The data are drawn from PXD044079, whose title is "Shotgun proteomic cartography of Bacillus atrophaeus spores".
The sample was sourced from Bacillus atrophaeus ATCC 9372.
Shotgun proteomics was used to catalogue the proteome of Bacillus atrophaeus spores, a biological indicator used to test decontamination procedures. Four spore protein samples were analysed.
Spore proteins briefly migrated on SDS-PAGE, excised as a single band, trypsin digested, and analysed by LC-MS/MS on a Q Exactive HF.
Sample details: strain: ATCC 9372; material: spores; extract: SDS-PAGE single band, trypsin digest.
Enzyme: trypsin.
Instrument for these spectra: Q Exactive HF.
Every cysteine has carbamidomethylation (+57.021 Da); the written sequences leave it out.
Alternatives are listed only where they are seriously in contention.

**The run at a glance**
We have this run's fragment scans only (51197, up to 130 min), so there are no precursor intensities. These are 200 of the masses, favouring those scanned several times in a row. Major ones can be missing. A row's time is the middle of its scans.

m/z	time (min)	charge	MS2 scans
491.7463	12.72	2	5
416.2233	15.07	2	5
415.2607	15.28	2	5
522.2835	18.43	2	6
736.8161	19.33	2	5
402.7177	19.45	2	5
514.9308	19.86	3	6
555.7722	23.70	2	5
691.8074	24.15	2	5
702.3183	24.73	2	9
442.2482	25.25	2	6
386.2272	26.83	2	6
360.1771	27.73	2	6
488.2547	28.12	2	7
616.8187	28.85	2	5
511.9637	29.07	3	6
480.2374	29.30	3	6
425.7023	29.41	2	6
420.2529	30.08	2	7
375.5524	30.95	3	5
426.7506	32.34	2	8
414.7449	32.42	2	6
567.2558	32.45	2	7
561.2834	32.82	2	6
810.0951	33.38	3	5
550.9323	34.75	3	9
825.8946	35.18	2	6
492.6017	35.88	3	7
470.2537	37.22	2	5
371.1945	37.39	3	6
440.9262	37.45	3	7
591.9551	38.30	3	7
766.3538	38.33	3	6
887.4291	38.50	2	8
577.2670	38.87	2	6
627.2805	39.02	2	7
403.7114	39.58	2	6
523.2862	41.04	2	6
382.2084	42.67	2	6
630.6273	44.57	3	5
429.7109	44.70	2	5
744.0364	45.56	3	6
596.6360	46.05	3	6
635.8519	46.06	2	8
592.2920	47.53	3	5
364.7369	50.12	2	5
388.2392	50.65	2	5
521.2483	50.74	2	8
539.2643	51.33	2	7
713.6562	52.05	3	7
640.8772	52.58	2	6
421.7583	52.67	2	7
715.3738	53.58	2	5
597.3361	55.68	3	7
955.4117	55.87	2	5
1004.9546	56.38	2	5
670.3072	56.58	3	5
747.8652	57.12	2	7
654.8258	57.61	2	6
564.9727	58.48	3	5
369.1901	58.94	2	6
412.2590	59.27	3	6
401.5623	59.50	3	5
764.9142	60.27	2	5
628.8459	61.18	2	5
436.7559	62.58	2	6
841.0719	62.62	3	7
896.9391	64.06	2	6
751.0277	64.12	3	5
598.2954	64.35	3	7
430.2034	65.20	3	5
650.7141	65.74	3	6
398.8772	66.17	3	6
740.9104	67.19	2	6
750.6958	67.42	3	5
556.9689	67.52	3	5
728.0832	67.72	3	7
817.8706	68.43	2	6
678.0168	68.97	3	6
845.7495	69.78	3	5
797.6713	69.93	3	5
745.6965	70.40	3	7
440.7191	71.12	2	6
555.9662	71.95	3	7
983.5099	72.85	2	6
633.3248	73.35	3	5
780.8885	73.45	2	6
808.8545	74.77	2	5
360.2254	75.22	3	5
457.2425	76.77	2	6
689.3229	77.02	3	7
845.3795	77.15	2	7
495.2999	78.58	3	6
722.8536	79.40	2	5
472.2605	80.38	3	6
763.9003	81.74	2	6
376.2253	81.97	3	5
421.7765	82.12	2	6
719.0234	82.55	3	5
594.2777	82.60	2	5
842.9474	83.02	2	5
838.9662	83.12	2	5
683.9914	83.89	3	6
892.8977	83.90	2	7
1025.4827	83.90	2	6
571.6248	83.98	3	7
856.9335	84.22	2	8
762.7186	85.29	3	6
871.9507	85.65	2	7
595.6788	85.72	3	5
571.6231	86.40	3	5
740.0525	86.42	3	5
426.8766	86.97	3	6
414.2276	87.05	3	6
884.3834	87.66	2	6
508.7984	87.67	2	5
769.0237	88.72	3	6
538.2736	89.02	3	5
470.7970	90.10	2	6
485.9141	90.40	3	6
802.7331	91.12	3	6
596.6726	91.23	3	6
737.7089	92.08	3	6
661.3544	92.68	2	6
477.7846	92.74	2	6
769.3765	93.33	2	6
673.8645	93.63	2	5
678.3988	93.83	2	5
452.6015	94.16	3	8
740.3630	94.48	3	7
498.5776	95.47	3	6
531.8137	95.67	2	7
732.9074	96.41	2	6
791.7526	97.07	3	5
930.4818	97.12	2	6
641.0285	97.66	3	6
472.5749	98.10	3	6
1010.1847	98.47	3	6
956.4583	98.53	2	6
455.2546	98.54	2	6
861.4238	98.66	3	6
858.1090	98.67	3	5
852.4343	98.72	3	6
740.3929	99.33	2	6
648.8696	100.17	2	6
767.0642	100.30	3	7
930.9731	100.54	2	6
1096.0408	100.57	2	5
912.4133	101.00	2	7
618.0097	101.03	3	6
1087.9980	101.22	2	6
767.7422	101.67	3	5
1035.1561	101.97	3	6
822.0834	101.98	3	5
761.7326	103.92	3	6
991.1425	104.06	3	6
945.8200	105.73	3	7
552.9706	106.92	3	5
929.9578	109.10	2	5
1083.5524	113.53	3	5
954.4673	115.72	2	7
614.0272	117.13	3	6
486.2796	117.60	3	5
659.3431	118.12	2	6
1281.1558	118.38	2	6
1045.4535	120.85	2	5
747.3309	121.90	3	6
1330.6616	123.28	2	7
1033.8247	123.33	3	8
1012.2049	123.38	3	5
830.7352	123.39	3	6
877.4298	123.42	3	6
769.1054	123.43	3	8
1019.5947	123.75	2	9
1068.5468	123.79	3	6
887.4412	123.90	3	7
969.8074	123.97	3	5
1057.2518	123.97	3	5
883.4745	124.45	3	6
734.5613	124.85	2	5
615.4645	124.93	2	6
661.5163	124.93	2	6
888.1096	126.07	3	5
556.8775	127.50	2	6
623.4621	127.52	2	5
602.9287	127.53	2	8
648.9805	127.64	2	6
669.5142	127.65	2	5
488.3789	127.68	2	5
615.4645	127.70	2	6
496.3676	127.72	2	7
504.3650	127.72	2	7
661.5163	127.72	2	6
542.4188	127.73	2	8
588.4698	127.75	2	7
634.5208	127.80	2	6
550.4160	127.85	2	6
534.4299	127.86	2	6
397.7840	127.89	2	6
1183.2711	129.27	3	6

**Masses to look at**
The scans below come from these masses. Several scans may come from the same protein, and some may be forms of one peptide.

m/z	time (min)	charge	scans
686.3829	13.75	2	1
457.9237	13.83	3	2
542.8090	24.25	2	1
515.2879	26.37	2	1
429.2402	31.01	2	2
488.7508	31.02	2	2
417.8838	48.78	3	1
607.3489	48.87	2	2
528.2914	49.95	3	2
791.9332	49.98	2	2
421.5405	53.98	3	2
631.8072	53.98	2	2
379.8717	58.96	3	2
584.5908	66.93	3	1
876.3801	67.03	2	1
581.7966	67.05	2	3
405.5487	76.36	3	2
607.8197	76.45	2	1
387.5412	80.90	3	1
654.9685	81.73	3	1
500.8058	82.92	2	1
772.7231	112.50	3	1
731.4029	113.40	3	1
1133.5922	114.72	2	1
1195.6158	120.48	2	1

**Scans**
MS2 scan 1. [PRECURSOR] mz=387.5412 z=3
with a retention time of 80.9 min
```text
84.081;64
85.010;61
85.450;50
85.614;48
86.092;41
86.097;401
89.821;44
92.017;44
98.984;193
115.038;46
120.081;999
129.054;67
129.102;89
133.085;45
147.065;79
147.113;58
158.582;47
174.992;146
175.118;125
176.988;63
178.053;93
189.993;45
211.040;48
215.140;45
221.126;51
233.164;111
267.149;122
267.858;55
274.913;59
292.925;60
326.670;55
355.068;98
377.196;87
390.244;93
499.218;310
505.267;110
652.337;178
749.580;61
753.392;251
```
First choice: FFLTFDSKR
Est. probability: 0.99
Protein: Cytochrome c oxidase subunit 2 (BATR1942_05220, A0ABM5LVZ4)
Peak identities: 84.08 immonium K-NH3; 86.10 immonium L/I; 120.08 immonium F; 175.12 y1; 267.15 a2; 326.67 y5 2+; 377.20 y6 2+; 390.24 y3; 505.27 y4; 652.34 y5; 753.39 y6

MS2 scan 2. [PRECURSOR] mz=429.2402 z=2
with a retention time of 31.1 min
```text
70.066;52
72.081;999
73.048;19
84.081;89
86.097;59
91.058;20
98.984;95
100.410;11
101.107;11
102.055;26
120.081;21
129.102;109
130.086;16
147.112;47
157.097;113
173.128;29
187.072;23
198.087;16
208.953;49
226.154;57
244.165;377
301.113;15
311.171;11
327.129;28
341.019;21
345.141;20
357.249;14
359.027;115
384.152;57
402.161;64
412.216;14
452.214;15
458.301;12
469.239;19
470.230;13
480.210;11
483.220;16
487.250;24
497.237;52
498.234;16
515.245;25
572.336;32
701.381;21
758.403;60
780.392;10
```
First choice: VGENTIPK
Est. probability: 0.99
Protein: Cytochrome c oxidase subunit 2 (BATR1942_05220, A0ABM5LVZ4)
Peak identities: 70.07 immonium P; 72.08 immonium V; 84.08 immonium K-NH3; 86.10 immonium L/I; 101.11 immonium K; 102.06 immonium E; 129.10 a2; 130.09 y1-NH3; 147.11 y1; 157.10 b2; 187.07 int GE; 226.15 y2-H2O; 244.17 y2; 301.11 int GEN; 327.13 int ENT-H2O; 345.14 int ENT; 357.25 y3; 402.16 int GENT; 458.30 y4; 483.22 b5-H2O; 572.34 y5; 701.38 y6; 758.40 y7

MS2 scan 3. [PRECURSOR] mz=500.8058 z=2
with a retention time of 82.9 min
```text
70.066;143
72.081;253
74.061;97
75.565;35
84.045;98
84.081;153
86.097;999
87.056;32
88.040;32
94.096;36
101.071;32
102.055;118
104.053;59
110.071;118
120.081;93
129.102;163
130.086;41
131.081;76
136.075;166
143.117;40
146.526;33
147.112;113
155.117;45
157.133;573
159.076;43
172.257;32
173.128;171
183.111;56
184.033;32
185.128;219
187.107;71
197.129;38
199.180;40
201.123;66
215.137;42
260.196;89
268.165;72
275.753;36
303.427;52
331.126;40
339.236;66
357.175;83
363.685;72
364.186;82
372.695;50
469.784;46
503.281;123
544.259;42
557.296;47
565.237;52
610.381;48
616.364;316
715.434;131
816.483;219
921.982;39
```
First choice: ALTVLNELK
Est. probability: 0.99
Protein: adenine deaminase (BATR1942_00810, A0ABM5LTD1)
Peak identities: 72.08 immonium V; 74.06 immonium T; 84.05 immonium E-H2O; 84.08 immonium K-NH3; 86.10 immonium L/I; 87.06 immonium N; 102.06 immonium E; 129.10 y1-H2O; 130.09 y1-NH3; 147.11 y1; 157.13 a2; 173.13 int TV-CO; 183.11 int TV-H2O; 185.13 b2; 197.13 int LT-H2O; 201.12 int TV; 215.14 int LT; 260.20 y2; 268.17 b3-H2O; 357.18 int LNE; 503.28 y4; 616.36 y5; 715.43 y6; 816.48 y7

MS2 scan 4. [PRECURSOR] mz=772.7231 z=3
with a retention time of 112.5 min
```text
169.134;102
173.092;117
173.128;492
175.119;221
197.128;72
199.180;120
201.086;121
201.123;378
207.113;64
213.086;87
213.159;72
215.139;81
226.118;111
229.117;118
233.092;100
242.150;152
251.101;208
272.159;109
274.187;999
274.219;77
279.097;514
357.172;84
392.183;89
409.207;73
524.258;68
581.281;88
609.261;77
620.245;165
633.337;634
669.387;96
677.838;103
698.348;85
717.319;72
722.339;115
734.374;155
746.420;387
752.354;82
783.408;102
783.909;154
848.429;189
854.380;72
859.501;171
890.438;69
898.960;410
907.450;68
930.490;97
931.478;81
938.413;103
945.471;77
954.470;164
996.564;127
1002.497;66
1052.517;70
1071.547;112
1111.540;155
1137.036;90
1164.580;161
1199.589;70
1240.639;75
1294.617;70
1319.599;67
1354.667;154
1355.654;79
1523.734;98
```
First choice: YDLQTEVLNEDHILPFDVR
Est. probability: 0.99
Protein: adenine deaminase (BATR1942_00810, A0ABM5LTD1)
Peak identities: 175.12 y1; 201.12 int DL-CO; 213.16 int VL; 229.12 int DL; 242.15 int LQ; 251.10 a2; 274.19 y2; 279.10 b2; 392.18 b3; 633.34 y5; 677.84 y11 2+; 734.37 y12 2+; 746.42 y6; 783.91 y13 2+; 848.43 y14 2+; 859.50 y7; 890.44 y15-NH3 2+; 898.96 y15 2+; 945.47 b8-NH3; 954.47 y16-NH3 2+; 996.56 y8; 1240.64 y10; 1354.67 y11

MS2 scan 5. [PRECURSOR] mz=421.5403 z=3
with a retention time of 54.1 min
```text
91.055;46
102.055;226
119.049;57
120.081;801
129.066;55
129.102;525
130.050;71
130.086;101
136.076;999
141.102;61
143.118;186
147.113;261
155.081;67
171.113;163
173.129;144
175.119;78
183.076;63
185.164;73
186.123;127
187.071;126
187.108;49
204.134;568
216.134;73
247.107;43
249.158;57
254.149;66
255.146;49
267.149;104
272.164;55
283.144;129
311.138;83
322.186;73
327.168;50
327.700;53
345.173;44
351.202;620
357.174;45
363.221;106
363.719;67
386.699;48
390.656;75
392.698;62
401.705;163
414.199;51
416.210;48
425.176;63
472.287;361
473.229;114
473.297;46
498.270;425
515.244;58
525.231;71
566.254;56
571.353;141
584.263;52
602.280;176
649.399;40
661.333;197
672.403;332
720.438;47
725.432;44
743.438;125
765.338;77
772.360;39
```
First choice: SKEAGEYFFGK
Est. probability: 0.99
Protein: Cytochrome c oxidase subunit 2 (BATR1942_05220, A0ABM5LVZ4)
Peak identities: 102.06 immonium E; 120.08 immonium F; 129.07 int AG; 129.10 y1-H2O; 130.09 y1-NH3; 136.08 immonium Y; 147.11 y1; 186.12 y2-H2O; 187.07 int GE; 187.11 y2-NH3; 204.13 y2; 216.13 b2; 283.14 int YF-CO; 311.14 int YF; 327.17 b3-H2O; 345.17 b3; 351.20 y3; 416.21 b4; 473.23 b5; 498.27 y4; 515.24 y9-H2O 2+; 584.26 b6-H2O; 602.28 b6; 661.33 y5; 765.34 b7; 772.36 y6-H2O

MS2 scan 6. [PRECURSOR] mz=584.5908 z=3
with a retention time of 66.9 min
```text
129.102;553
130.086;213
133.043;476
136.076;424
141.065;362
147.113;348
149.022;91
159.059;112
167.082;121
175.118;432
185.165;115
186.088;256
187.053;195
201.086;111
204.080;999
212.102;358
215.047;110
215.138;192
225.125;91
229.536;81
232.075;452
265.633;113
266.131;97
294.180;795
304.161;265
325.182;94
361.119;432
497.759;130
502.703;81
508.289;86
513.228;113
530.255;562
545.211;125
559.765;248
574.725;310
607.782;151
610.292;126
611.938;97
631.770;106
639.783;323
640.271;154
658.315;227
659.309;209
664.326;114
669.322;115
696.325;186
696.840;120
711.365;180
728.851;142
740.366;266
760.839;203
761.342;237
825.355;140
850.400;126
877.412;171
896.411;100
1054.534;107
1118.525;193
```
First choice: CAELCGPSHALM[Oxidation]DFK
Est. probability: 0.99
Protein: Cytochrome c oxidase subunit 2 (BATR1942_05220, A0ABM5LVZ4)
Peak identities: 129.10 y1-H2O; 130.09 y1-NH3; 133.04 a1; 147.11 y1; 201.09 int AE; 204.08 a2; 232.08 b2; 294.18 y2; 361.12 b3; 559.77 y10 2+; 607.78 y11-CH4SO 2+; 639.78 y11 2+; 664.33 y12-CH4SO 2+; 669.32 y5; 696.33 y12 2+; 728.85 y13-CH4SO 2+; 740.37 y6; 760.84 y13 2+; 761.34 y13 2+ M+1; 877.41 y7; 1054.53 y10-CH4SO; 1118.53 y10

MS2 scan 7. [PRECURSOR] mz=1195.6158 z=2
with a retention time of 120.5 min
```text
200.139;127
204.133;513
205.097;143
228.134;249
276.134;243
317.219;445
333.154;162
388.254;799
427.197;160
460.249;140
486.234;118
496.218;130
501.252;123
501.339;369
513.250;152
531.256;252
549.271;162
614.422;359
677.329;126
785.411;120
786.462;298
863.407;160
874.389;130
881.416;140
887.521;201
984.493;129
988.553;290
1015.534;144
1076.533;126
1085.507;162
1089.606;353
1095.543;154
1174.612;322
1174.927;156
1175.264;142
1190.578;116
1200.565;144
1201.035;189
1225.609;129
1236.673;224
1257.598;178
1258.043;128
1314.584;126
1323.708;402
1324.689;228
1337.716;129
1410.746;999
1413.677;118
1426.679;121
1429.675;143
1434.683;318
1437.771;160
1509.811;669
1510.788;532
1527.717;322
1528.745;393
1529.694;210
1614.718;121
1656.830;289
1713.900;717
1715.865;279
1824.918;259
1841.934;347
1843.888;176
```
First choice: GFASSVQGFVSSFTTTGDIIAIGK
Est. probability: 0.99
Protein: adenine deaminase (BATR1942_00810, A0ABM5LTD1)
Peak identities: 200.14 int VQ-CO; 204.13 y2; 205.10 b2; 228.13 int VQ; 276.13 b3; 317.22 y3; 333.15 int QGF; 388.25 y4; 501.34 y5; 531.26 b6-H2O; 549.27 b6; 614.42 y6; 677.33 b7; 786.46 y8; 863.41 b9-H2O; 881.42 b9; 887.52 y9; 988.55 y10; 1089.61 y11; 1236.67 y12; 1323.71 y13; 1410.75 y14; 1509.81 y15; 1713.90 y17; 1824.92 y18-NH3; 1841.93 y18

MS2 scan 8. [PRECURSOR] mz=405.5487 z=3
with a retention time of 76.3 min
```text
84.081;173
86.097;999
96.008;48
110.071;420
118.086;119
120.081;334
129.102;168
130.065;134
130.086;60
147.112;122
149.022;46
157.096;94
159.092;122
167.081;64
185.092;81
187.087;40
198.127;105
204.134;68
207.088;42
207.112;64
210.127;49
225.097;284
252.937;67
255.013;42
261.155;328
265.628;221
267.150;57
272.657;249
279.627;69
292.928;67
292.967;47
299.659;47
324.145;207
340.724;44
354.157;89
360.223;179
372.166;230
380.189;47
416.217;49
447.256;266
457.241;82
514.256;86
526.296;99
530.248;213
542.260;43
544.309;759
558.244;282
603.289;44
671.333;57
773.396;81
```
First choice: HSFWIPSVGGK
Est. probability: 0.99
Protein: Cytochrome c oxidase subunit 2 (BATR1942_05220, A0ABM5LVZ4)
Peak identities: 84.08 immonium K-NH3; 86.10 immonium L/I; 110.07 immonium H; 120.08 immonium F; 129.10 y1-H2O; 130.09 y1-NH3; 147.11 y1; 157.10 int VG; 159.09 immonium W; 167.08 int PS-H2O; 185.09 int PS; 204.13 y2; 207.09 b2-H2O; 225.10 b2; 261.16 y3; 272.66 y6 2+; 279.63 b4 2+; 354.16 b3-H2O; 360.22 y4; 372.17 b3; 447.26 y5; 526.30 y6-H2O; 530.25 a4; 544.31 y6; 558.24 b4; 671.33 b5

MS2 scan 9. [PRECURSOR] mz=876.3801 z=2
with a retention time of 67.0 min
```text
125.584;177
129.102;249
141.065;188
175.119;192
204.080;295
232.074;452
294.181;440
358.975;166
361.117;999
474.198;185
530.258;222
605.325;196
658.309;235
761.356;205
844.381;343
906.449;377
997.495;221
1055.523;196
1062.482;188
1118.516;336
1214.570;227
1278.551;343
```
Same neutral mass as scan 6, at another charge and at about the same time. Recurring here: scan 6's b2, b3, y2 and y10.
First choice: CAELCGPSHALM[Oxidation]DFK
Est. probability: 0.90
Protein: Cytochrome c oxidase subunit 2 (BATR1942_05220, A0ABM5LVZ4)
Peak identities: 129.10 y1-H2O; 204.08 a2; 232.07 b2; 294.18 y2; 361.12 b3; 474.20 b4; 605.33 y5-CH4SO; 844.38 prec-CH4SO 2+; 1118.52 y10; 1278.55 y11

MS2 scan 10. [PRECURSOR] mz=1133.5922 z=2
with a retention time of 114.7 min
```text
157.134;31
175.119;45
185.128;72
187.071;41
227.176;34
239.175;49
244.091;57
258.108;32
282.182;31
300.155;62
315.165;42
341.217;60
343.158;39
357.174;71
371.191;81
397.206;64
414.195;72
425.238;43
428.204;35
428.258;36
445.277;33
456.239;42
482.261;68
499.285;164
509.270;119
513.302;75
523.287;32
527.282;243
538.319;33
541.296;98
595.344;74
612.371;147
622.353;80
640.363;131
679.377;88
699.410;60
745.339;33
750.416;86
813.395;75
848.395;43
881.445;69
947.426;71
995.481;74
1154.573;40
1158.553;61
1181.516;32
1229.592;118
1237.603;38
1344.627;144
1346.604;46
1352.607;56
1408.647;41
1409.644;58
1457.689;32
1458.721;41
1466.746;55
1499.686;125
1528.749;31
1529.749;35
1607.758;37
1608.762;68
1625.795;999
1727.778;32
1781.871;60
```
First choice: IALGEGVPAIDAYNMASFNIAK with an M+1 precursor
Est. probability: 0.90
Protein: adenine deaminase (BATR1942_00810, A0ABM5LTD1)
Peak identities: 157.13 a2; 185.13 b2; 187.07 int GE; 244.09 int GEG; 282.18 int PAI; 300.16 int LGE; 343.16 int GEGV; 357.17 int LGEG; 371.19 int ALGE; 397.21 int PAID; 428.26 y4-NH3; 445.28 y4; 513.30 a6; 523.29 b6-H2O; 541.30 b6; 612.37 a7; 622.35 b7-H2O; 640.36 b7; 679.38 y6; 750.42 y7; 813.40 y15 2+; 881.45 y8; 995.48 y9; 1158.55 y10; 1229.59 y11; 1344.63 y12; 1457.69 y13; 1528.75 y14; 1529.75 y14 M+1; 1607.76 y15-H2O; 1608.76 y15-NH3; 1625.80 y15; 1781.87 y17

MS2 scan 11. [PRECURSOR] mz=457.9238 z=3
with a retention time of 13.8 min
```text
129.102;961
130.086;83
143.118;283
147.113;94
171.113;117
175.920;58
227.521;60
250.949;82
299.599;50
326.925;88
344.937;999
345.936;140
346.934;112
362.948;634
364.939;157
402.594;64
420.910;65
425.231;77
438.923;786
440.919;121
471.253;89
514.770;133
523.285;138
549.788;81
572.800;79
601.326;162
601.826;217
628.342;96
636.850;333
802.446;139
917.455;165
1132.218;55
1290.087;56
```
First choice: VAGVKDANKENVK
Est. probability: 0.99
Protein: Cytochrome c oxidase subunit 2 (BATR1942_05220, A0ABM5LVZ4)
Peak identities: 129.10 y1-H2O; 130.09 y1-NH3; 143.12 a2; 147.11 y1; 171.11 b2; 471.25 y4-H2O; 514.77 y9-NH3 2+; 523.29 y9 2+; 601.33 y11 2+; 601.83 y11 2+ M+1; 628.34 y12-NH3 2+; 636.85 y12 2+; 802.45 y7

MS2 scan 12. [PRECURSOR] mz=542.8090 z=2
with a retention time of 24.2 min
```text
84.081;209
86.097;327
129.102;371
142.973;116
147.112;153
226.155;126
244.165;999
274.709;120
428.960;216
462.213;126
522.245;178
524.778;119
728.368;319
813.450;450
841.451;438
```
First choice: ARVGENTIPK
Est. probability: 0.90
Protein: Cytochrome c oxidase subunit 2 (BATR1942_05220, A0ABM5LVZ4)
Peak identities: 84.08 immonium K-NH3; 86.10 immonium L/I; 129.10 y1-H2O; 147.11 y1; 226.16 y2-H2O; 244.17 y2; 728.37 b7; 841.45 b8

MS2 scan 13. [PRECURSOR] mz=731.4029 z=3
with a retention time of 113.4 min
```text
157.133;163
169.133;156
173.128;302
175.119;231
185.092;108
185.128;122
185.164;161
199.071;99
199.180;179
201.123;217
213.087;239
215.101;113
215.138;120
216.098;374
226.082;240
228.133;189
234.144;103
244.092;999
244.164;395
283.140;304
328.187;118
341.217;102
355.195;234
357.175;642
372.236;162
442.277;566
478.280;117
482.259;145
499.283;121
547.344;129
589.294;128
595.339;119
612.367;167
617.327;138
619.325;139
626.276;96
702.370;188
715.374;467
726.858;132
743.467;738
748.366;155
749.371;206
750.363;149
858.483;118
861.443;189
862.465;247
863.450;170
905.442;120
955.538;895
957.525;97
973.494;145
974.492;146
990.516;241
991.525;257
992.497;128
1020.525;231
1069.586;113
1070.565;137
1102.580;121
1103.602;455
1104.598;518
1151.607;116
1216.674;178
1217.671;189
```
First choice: LASLNILDDPANPDPVTVLSK
Est. probability: 0.90
Protein: adenine deaminase (BATR1942_00810, A0ABM5LTD1)
Peak identities: 157.13 a2; 185.13 b2; 215.14 y4-NH3 2+; 234.14 y2; 244.16 a3; 283.14 int PAN; 341.22 int LNI; 372.24 y7 2+; 478.28 y9 2+; 482.26 b5-NH3; 499.28 b5; 547.34 y5; 595.34 b6-NH3; 612.37 b6; 743.47 y7; 858.48 y8; 955.54 y9; 1069.59 y10

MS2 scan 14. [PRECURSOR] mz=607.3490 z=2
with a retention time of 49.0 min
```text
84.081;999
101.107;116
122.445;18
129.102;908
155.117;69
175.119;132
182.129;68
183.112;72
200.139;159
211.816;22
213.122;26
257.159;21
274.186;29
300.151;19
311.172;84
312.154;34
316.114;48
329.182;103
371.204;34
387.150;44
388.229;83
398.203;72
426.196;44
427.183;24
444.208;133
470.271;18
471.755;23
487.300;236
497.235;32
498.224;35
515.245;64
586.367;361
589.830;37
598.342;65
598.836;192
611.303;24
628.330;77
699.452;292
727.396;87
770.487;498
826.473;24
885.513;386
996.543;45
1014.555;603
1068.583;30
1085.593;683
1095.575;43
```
First choice: KAEDALVVNVR
Est. probability: 0.99
Protein: Cytochrome c oxidase subunit 2 (BATR1942_05220, A0ABM5LVZ4)
Peak identities: 84.08 immonium K-NH3; 101.11 a1; 175.12 y1; 182.13 b2-H2O; 183.11 b2-NH3; 200.14 b2; 257.16 y2-NH3; 274.19 y2; 311.17 b3-H2O; 312.15 b3-NH3; 316.11 int AED; 329.18 b3; 371.20 y3-NH3; 387.15 int AEDA; 388.23 y3; 426.20 b4-H2O; 427.18 b4-NH3; 444.21 b4; 470.27 y4-NH3; 487.30 y4; 497.24 b5-H2O; 498.22 b5-NH3; 515.25 b5; 586.37 y5; 598.34 prec-H2O 2+; 598.84 prec-NH3 2+; 611.30 b6-NH3; 628.33 b6; 699.45 y6; 727.40 b7; 770.49 y7; 826.47 b8; 885.51 y8; 996.54 y9-H2O; 1014.56 y9; 1085.59 y10

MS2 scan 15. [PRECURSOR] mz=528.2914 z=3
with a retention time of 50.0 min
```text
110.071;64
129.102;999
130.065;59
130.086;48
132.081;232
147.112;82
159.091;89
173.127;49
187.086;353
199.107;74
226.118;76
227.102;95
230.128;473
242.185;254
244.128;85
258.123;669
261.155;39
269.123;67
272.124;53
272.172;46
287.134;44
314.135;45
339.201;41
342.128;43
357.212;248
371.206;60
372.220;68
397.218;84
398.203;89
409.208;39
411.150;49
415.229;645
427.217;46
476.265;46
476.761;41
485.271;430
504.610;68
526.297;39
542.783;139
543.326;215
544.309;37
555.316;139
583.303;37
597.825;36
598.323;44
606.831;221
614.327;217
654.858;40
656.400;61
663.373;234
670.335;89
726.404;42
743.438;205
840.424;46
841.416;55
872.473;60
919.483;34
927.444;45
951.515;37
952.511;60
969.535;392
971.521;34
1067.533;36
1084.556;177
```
First choice: AWLKDPESIKPGNK
Est. probability: 0.99
Protein: Cytochrome c oxidase subunit 2 (BATR1942_05220, A0ABM5LVZ4)
Peak identities: 129.10 y1-H2O; 130.09 y1-NH3; 147.11 y1; 159.09 immonium W; 199.11 int PE-CO; 227.10 int PE; 230.13 a2; 242.19 int LK; 244.13 y2-NH3; 258.12 b2; 261.16 y2; 269.12 int PGN; 314.14 int PES; 342.13 int DPE; 357.21 int LKD; 371.21 b3; 372.22 y7 2+; 397.22 y4-H2O; 398.20 y4-NH3; 415.23 y4; 427.22 int PESI; 476.27 y9-H2O 2+; 476.76 y9-NH3 2+; 485.27 y9 2+; 504.61 y13 3+; 526.30 y5-NH3; 542.78 y10 2+; 543.33 y5; 597.83 y11-H2O 2+; 598.32 y11-NH3 2+; 606.83 y11 2+; 614.33 b5; 654.86 y12-NH3 2+; 656.40 y6; 663.37 y12 2+; 726.40 y7-NH3; 743.44 y7; 840.42 b7; 872.47 y8; 927.44 b8; 951.52 y9-H2O; 952.51 y9-NH3; 969.54 y9; 1067.53 y10-NH3; 1084.56 y10

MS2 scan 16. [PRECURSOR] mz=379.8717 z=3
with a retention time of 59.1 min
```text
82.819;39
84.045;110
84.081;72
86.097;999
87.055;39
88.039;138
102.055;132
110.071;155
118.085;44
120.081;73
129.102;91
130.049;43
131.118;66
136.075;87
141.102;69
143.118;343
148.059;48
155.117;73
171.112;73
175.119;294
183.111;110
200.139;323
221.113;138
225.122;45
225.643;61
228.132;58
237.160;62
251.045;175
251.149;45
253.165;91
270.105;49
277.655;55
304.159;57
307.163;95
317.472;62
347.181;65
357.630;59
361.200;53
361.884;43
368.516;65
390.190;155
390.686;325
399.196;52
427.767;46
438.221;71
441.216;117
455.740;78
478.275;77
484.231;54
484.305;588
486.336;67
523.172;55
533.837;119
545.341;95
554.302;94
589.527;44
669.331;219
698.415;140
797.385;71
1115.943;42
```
First choice: NILQDLHER
Est. probability: 0.99
Protein: adenine deaminase (BATR1942_00810, A0ABM5LTD1)
Peak identities: 84.05 immonium E-H2O; 86.10 immonium L/I; 87.06 a1; 88.04 immonium D; 102.06 immonium E; 110.07 immonium H; 175.12 y1; 200.14 a2; 221.11 y3 2+; 228.13 b2; 251.15 int LH; 277.66 y4 2+; 304.16 y2; 390.19 y6-H2O 2+; 390.69 y6-NH3 2+; 399.20 y6 2+; 441.22 y3; 455.74 y7 2+; 554.30 y4; 669.33 y5; 797.39 y6

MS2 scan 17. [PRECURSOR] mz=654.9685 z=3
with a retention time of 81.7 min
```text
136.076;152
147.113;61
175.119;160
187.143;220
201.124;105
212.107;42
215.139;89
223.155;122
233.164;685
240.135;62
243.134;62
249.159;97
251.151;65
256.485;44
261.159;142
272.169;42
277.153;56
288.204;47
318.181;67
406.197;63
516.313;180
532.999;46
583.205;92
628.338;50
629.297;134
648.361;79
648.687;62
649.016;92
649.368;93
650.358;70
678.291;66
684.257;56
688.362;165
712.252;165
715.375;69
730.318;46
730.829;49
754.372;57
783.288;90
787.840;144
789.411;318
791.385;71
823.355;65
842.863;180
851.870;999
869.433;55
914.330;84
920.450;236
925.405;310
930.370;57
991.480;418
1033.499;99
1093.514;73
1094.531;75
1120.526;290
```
First choice: LFGADSDHEAMTGDEVLR
Est. probability: 0.99
Protein: adenine deaminase (BATR1942_00810, A0ABM5LTD1)
Peak identities: 175.12 y1; 233.16 a2; 261.16 b2; 288.20 y2; 318.18 b3; 516.31 y4; 629.30 y11 2+; 678.29 y12-NH3 2+; 688.36 y6; 787.84 y14 2+; 789.41 y7; 823.36 y15 2+; 842.86 y16-H2O 2+; 851.87 y16 2+; 920.45 y8; 925.41 y17 2+; 991.48 y9; 1120.53 y10

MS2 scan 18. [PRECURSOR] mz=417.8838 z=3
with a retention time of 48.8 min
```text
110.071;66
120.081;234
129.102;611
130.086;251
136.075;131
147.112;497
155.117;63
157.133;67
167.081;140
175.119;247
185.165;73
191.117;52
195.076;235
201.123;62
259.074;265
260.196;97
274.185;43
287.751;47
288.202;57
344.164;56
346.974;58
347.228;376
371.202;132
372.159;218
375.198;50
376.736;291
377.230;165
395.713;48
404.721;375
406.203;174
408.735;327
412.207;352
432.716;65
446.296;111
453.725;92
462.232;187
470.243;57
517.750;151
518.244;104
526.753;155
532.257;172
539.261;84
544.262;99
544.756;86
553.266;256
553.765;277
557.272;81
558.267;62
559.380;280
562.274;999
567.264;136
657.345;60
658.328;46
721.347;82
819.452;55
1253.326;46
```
First choice: KAEDALVVNVR with a calcium ion in place of two protons (+37.947 Da); the site is not settled
Est. probability: 0.90
Protein: Cytochrome c oxidase subunit 2 (BATR1942_05220, A0ABM5LVZ4)
Peak identities: 175.12 y1; 274.19 y2; 371.20 y3-NH3; 377.23 y7-NH3 2+; 412.21 prec-NH3 3+; 432.72 b8 2+; 453.73 y8-NH3 2+; 462.23 y8 2+; 517.75 y9-H2O 2+; 518.24 y9-NH3 2+; 526.75 y9 2+; 539.26 b10 2+; 553.27 y10-H2O 2+; 553.77 y10-NH3 2+; 562.27 y10 2+

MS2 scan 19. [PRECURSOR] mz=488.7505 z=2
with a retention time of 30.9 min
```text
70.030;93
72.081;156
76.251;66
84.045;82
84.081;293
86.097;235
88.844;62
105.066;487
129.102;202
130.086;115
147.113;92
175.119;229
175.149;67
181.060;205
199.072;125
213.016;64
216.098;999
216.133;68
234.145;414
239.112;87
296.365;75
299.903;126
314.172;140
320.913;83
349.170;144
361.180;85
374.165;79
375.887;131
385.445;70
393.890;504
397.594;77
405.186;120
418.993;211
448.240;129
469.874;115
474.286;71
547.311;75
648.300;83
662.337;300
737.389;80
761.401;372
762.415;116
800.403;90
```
First choice: SQVDVVDSK
Est. probability: 0.99
Protein: adenine deaminase (BATR1942_00810, A0ABM5LTD1)
Peak identities: 72.08 immonium V; 84.05 immonium Q-NH3; 84.08 immonium K-NH3; 129.10 y1-H2O; 130.09 y1-NH3; 147.11 y1; 199.07 b2-NH3; 216.10 b2; 216.13 y2-H2O; 234.15 y2; 314.17 int VDV; 349.17 y3; 448.24 y4; 547.31 y5; 662.34 y6; 761.40 y7

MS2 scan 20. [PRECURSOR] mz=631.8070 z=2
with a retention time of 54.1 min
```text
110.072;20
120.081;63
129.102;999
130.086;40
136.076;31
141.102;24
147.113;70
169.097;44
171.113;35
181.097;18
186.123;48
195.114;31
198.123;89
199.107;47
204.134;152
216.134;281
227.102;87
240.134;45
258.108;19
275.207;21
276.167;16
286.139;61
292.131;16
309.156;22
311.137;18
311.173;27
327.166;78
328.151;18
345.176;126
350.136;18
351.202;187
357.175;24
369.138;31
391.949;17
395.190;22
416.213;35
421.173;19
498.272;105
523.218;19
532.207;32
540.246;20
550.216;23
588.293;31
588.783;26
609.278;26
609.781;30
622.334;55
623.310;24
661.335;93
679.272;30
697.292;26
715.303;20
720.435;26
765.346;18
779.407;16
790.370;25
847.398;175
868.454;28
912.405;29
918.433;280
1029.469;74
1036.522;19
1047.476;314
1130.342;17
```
Same neutral mass as scan 5, at another charge and at about the same time. The peaks in common include that scan's b3, b4, b7, y1, y2, y3, y4 and y5.
First choice: SKEAGEYFFGK
Est. probability: 0.99
Protein: Cytochrome c oxidase subunit 2 (BATR1942_05220, A0ABM5LVZ4)
Peak identities: 120.08 immonium F; 129.10 y1-H2O; 130.09 y1-NH3; 136.08 immonium Y; 147.11 y1; 186.12 y2-H2O; 198.12 b2-H2O; 199.11 b2-NH3; 204.13 y2; 216.13 b2; 258.11 int EAG; 311.14 int YF; 327.17 b3-H2O; 328.15 b3-NH3; 345.18 b3; 350.14 int GEY; 351.20 y3; 416.21 b4; 421.17 int AGEY; 498.27 y4; 588.29 y10 2+; 661.34 y5; 765.35 b7; 790.37 y6; 847.40 y7; 912.41 b8; 918.43 y8; 1029.47 y9-H2O; 1047.48 y9

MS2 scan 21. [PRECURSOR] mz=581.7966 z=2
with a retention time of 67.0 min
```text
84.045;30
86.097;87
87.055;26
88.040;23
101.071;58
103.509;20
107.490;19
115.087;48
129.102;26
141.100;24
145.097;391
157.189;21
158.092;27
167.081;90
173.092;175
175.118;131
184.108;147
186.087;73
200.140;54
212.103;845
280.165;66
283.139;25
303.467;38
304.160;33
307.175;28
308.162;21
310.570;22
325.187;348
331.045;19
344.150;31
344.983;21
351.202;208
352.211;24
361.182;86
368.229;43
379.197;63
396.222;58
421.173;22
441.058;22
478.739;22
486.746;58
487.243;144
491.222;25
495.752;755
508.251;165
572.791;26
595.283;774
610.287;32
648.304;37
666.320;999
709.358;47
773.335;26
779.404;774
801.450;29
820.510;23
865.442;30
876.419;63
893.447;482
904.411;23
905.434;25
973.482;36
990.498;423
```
First choice: TAPNLASFGER
Est. probability: 0.99
Protein: Cytochrome c oxidase subunit 2 (BATR1942_05220, A0ABM5LVZ4)
Peak identities: 84.05 immonium E-H2O; 86.10 immonium L/I; 87.06 immonium N; 145.10 a2; 158.09 y1-NH3; 173.09 b2; 175.12 y1; 184.11 int PN-CO; 212.10 int PN; 283.14 int APN; 304.16 y2; 325.19 int PNL; 361.18 y3; 396.22 int APNL; 421.17 int SFGE; 486.75 y9-H2O 2+; 487.24 y9-NH3 2+; 491.22 y4-NH3; 495.75 y9 2+; 508.25 y4; 572.79 prec-H2O 2+; 595.28 y5; 648.30 y6-H2O; 666.32 y6; 779.40 y7; 876.42 y8-NH3; 893.45 y8; 990.50 y9

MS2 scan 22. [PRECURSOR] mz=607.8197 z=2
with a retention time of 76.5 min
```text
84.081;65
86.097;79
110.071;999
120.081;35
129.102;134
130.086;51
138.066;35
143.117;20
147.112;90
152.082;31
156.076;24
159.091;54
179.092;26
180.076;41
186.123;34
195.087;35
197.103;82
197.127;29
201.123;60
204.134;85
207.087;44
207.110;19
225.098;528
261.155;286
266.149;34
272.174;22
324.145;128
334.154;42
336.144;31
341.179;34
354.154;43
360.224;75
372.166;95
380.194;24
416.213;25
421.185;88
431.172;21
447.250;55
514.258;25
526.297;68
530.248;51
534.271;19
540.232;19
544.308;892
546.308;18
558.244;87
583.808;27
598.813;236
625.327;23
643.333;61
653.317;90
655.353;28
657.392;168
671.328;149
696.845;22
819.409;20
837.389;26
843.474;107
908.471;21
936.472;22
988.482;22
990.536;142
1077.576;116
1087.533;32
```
Same neutral mass as scan 8, at another charge and at about the same time. The peaks in common include that scan's b4, b5, y1, y2, y3, y4, y5 and y6.
First choice: HSFWIPSVGGK
Est. probability: 0.99
Protein: Cytochrome c oxidase subunit 2 (BATR1942_05220, A0ABM5LVZ4)
Peak identities: 84.08 immonium K-NH3; 86.10 immonium L/I; 110.07 immonium H; 120.08 immonium F; 129.10 y1-H2O; 130.09 y1-NH3; 147.11 y1; 159.09 immonium W; 186.12 y2-H2O; 197.10 a2; 204.13 y2; 207.09 b2-H2O; 225.10 b2; 261.16 y3; 334.15 int FW; 341.18 int PSVG; 354.15 b3-H2O; 360.22 y4; 372.17 b3; 421.19 int SFW; 447.25 y5; 526.30 y6-H2O; 530.25 a4; 534.27 int SFWI; 540.23 b4-H2O; 544.31 y6; 558.24 b4; 598.81 prec-H2O 2+; 643.33 a5; 653.32 b5-H2O; 657.39 y7; 671.33 b5; 843.47 y8; 936.47 b8-H2O; 990.54 y9; 1077.58 y10

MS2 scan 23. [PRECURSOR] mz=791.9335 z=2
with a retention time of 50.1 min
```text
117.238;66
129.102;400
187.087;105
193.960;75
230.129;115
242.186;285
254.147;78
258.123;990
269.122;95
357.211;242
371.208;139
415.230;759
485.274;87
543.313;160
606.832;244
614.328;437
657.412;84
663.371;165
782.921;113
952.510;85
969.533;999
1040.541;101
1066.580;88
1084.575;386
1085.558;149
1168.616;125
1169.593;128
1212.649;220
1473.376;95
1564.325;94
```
Same neutral mass as scan 15, in a different charge state and at about the same time. The peaks in common include scan 15's b3, b5, y4, y9, y9 2+, y10, y11 2+ and y12 2+.
First choice: AWLKDPESIKPGNK
Est. probability: 0.90
Protein: Cytochrome c oxidase subunit 2 (BATR1942_05220, A0ABM5LVZ4)
Peak identities: 129.10 y1-H2O; 230.13 a2; 242.19 int LK; 258.12 b2; 269.12 int PGN; 357.21 int LKD; 371.21 b3; 415.23 y4; 485.27 y9 2+; 606.83 y11 2+; 614.33 b5; 663.37 y12 2+; 782.92 prec-H2O 2+; 952.51 y9-NH3; 969.53 y9; 1040.54 b9; 1084.58 y10; 1168.62 b10; 1212.65 y11

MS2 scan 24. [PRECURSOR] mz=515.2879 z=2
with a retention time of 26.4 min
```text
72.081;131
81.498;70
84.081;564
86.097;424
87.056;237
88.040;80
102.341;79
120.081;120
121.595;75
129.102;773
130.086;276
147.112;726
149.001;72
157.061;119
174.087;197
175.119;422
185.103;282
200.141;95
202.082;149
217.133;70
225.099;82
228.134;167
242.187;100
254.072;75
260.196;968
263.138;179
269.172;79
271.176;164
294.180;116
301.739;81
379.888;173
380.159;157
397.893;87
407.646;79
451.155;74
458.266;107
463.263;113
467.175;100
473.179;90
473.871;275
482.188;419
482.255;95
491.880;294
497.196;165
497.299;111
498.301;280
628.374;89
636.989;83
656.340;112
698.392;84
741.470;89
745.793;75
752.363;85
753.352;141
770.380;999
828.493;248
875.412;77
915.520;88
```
First choice: NSSIRPDLK
Est. probability: 0.99
Protein: adenine deaminase (BATR1942_00810, A0ABM5LTD1)
Peak identities: 84.08 immonium K-NH3; 86.10 immonium L/I; 87.06 a1; 88.04 immonium D; 129.10 y1-H2O; 130.09 y1-NH3; 147.11 y1; 174.09 a2; 202.08 b2; 242.19 y2-H2O; 260.20 y2; 458.27 y8 2+; 628.37 y5; 752.36 b7-H2O; 753.35 b7-NH3; 770.38 b7; 828.49 y7; 915.52 y8

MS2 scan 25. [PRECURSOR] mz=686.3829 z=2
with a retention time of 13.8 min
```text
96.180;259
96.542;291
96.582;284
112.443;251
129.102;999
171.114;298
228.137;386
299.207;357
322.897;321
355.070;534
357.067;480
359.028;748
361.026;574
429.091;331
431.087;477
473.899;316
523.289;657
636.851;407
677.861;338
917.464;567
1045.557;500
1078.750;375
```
Same neutral mass as scan 11, in a different charge state and at about the same time. The peaks in common include scan 11's b2, y9 2+ and y12 2+.
First choice: VAGVKDANKENVK
Est. probability: 0.90
Protein: Cytochrome c oxidase subunit 2 (BATR1942_05220, A0ABM5LVZ4)
Peak identities: 129.10 y1-H2O; 171.11 b2; 228.14 b3; 523.29 y9 2+; 636.85 y12 2+; 677.86 prec-NH3 2+; 917.46 y8; 1045.56 y9

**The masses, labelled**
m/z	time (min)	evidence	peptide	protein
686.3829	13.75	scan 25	VAGVKDANKENVK	Cytochrome c oxidase subunit 2 (A0ABM5LVZ4)
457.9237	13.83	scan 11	VAGVKDANKENVK	Cytochrome c oxidase subunit 2 (A0ABM5LVZ4)
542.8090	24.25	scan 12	ARVGENTIPK	Cytochrome c oxidase subunit 2 (A0ABM5LVZ4)
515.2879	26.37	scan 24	NSSIRPDLK	adenine deaminase (A0ABM5LTD1)
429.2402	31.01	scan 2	VGENTIPK	Cytochrome c oxidase subunit 2 (A0ABM5LVZ4)
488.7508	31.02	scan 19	SQVDVVDSK	adenine deaminase (A0ABM5LTD1)
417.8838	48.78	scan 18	KAEDALVVNVR, carrying a calcium ion in place of two protons (+37.947 Da) at an undetermined site	Cytochrome c oxidase subunit 2 (A0ABM5LVZ4)
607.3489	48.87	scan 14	KAEDALVVNVR	Cytochrome c oxidase subunit 2 (A0ABM5LVZ4)
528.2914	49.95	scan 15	AWLKDPESIKPGNK	Cytochrome c oxidase subunit 2 (A0ABM5LVZ4)
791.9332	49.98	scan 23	AWLKDPESIKPGNK	Cytochrome c oxidase subunit 2 (A0ABM5LVZ4)
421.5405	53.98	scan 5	SKEAGEYFFGK	Cytochrome c oxidase subunit 2 (A0ABM5LVZ4)
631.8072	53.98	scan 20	SKEAGEYFFGK	Cytochrome c oxidase subunit 2 (A0ABM5LVZ4)
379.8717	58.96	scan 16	NILQDLHER	adenine deaminase (A0ABM5LTD1)
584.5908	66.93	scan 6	CAELCGPSHALM[Oxidation]DFK	Cytochrome c oxidase subunit 2 (A0ABM5LVZ4)
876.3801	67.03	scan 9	CAELCGPSHALM[Oxidation]DFK	Cytochrome c oxidase subunit 2 (A0ABM5LVZ4)
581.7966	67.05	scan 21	TAPNLASFGER	Cytochrome c oxidase subunit 2 (A0ABM5LVZ4)
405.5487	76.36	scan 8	HSFWIPSVGGK	Cytochrome c oxidase subunit 2 (A0ABM5LVZ4)
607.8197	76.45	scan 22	HSFWIPSVGGK	Cytochrome c oxidase subunit 2 (A0ABM5LVZ4)
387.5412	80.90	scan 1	FFLTFDSKR	Cytochrome c oxidase subunit 2 (A0ABM5LVZ4)
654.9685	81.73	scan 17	LFGADSDHEAMTGDEVLR	adenine deaminase (A0ABM5LTD1)
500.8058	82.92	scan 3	ALTVLNELK	adenine deaminase (A0ABM5LTD1)
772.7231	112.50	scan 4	YDLQTEVLNEDHILPFDVR	adenine deaminase (A0ABM5LTD1)
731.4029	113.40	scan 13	LASLNILDDPANPDPVTVLSK	adenine deaminase (A0ABM5LTD1)
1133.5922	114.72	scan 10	IALGEGVPAIDAYNMASFNIAK with an M+1 precursor	adenine deaminase (A0ABM5LTD1)
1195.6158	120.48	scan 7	GFASSVQGFVSSFTTTGDIIAIGK	adenine deaminase (A0ABM5LTD1)

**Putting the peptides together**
- Scans 1, 2, 5, 6, 8, 9, 11, 12, 14, 15, 18, 20, 21, 22, 23 and 25: 10 peptides of Cytochrome c oxidase subunit 2 (BATR1942_05220, A0ABM5LVZ4). These scans cover residues 71-80, 126-136, 176-186, 197-231, 289-299 and 302-328 of its 356 residues.
- Scans 3, 4, 7, 10, 13, 16, 17, 19 and 24: 9 peptides of adenine deaminase (BATR1942_00810, A0ABM5LTD1). These scans cover residues 15-23, 127-135, 147-165, 224-241, 253-270, 301-322, 338-358 and 452-475 of its 580 residues.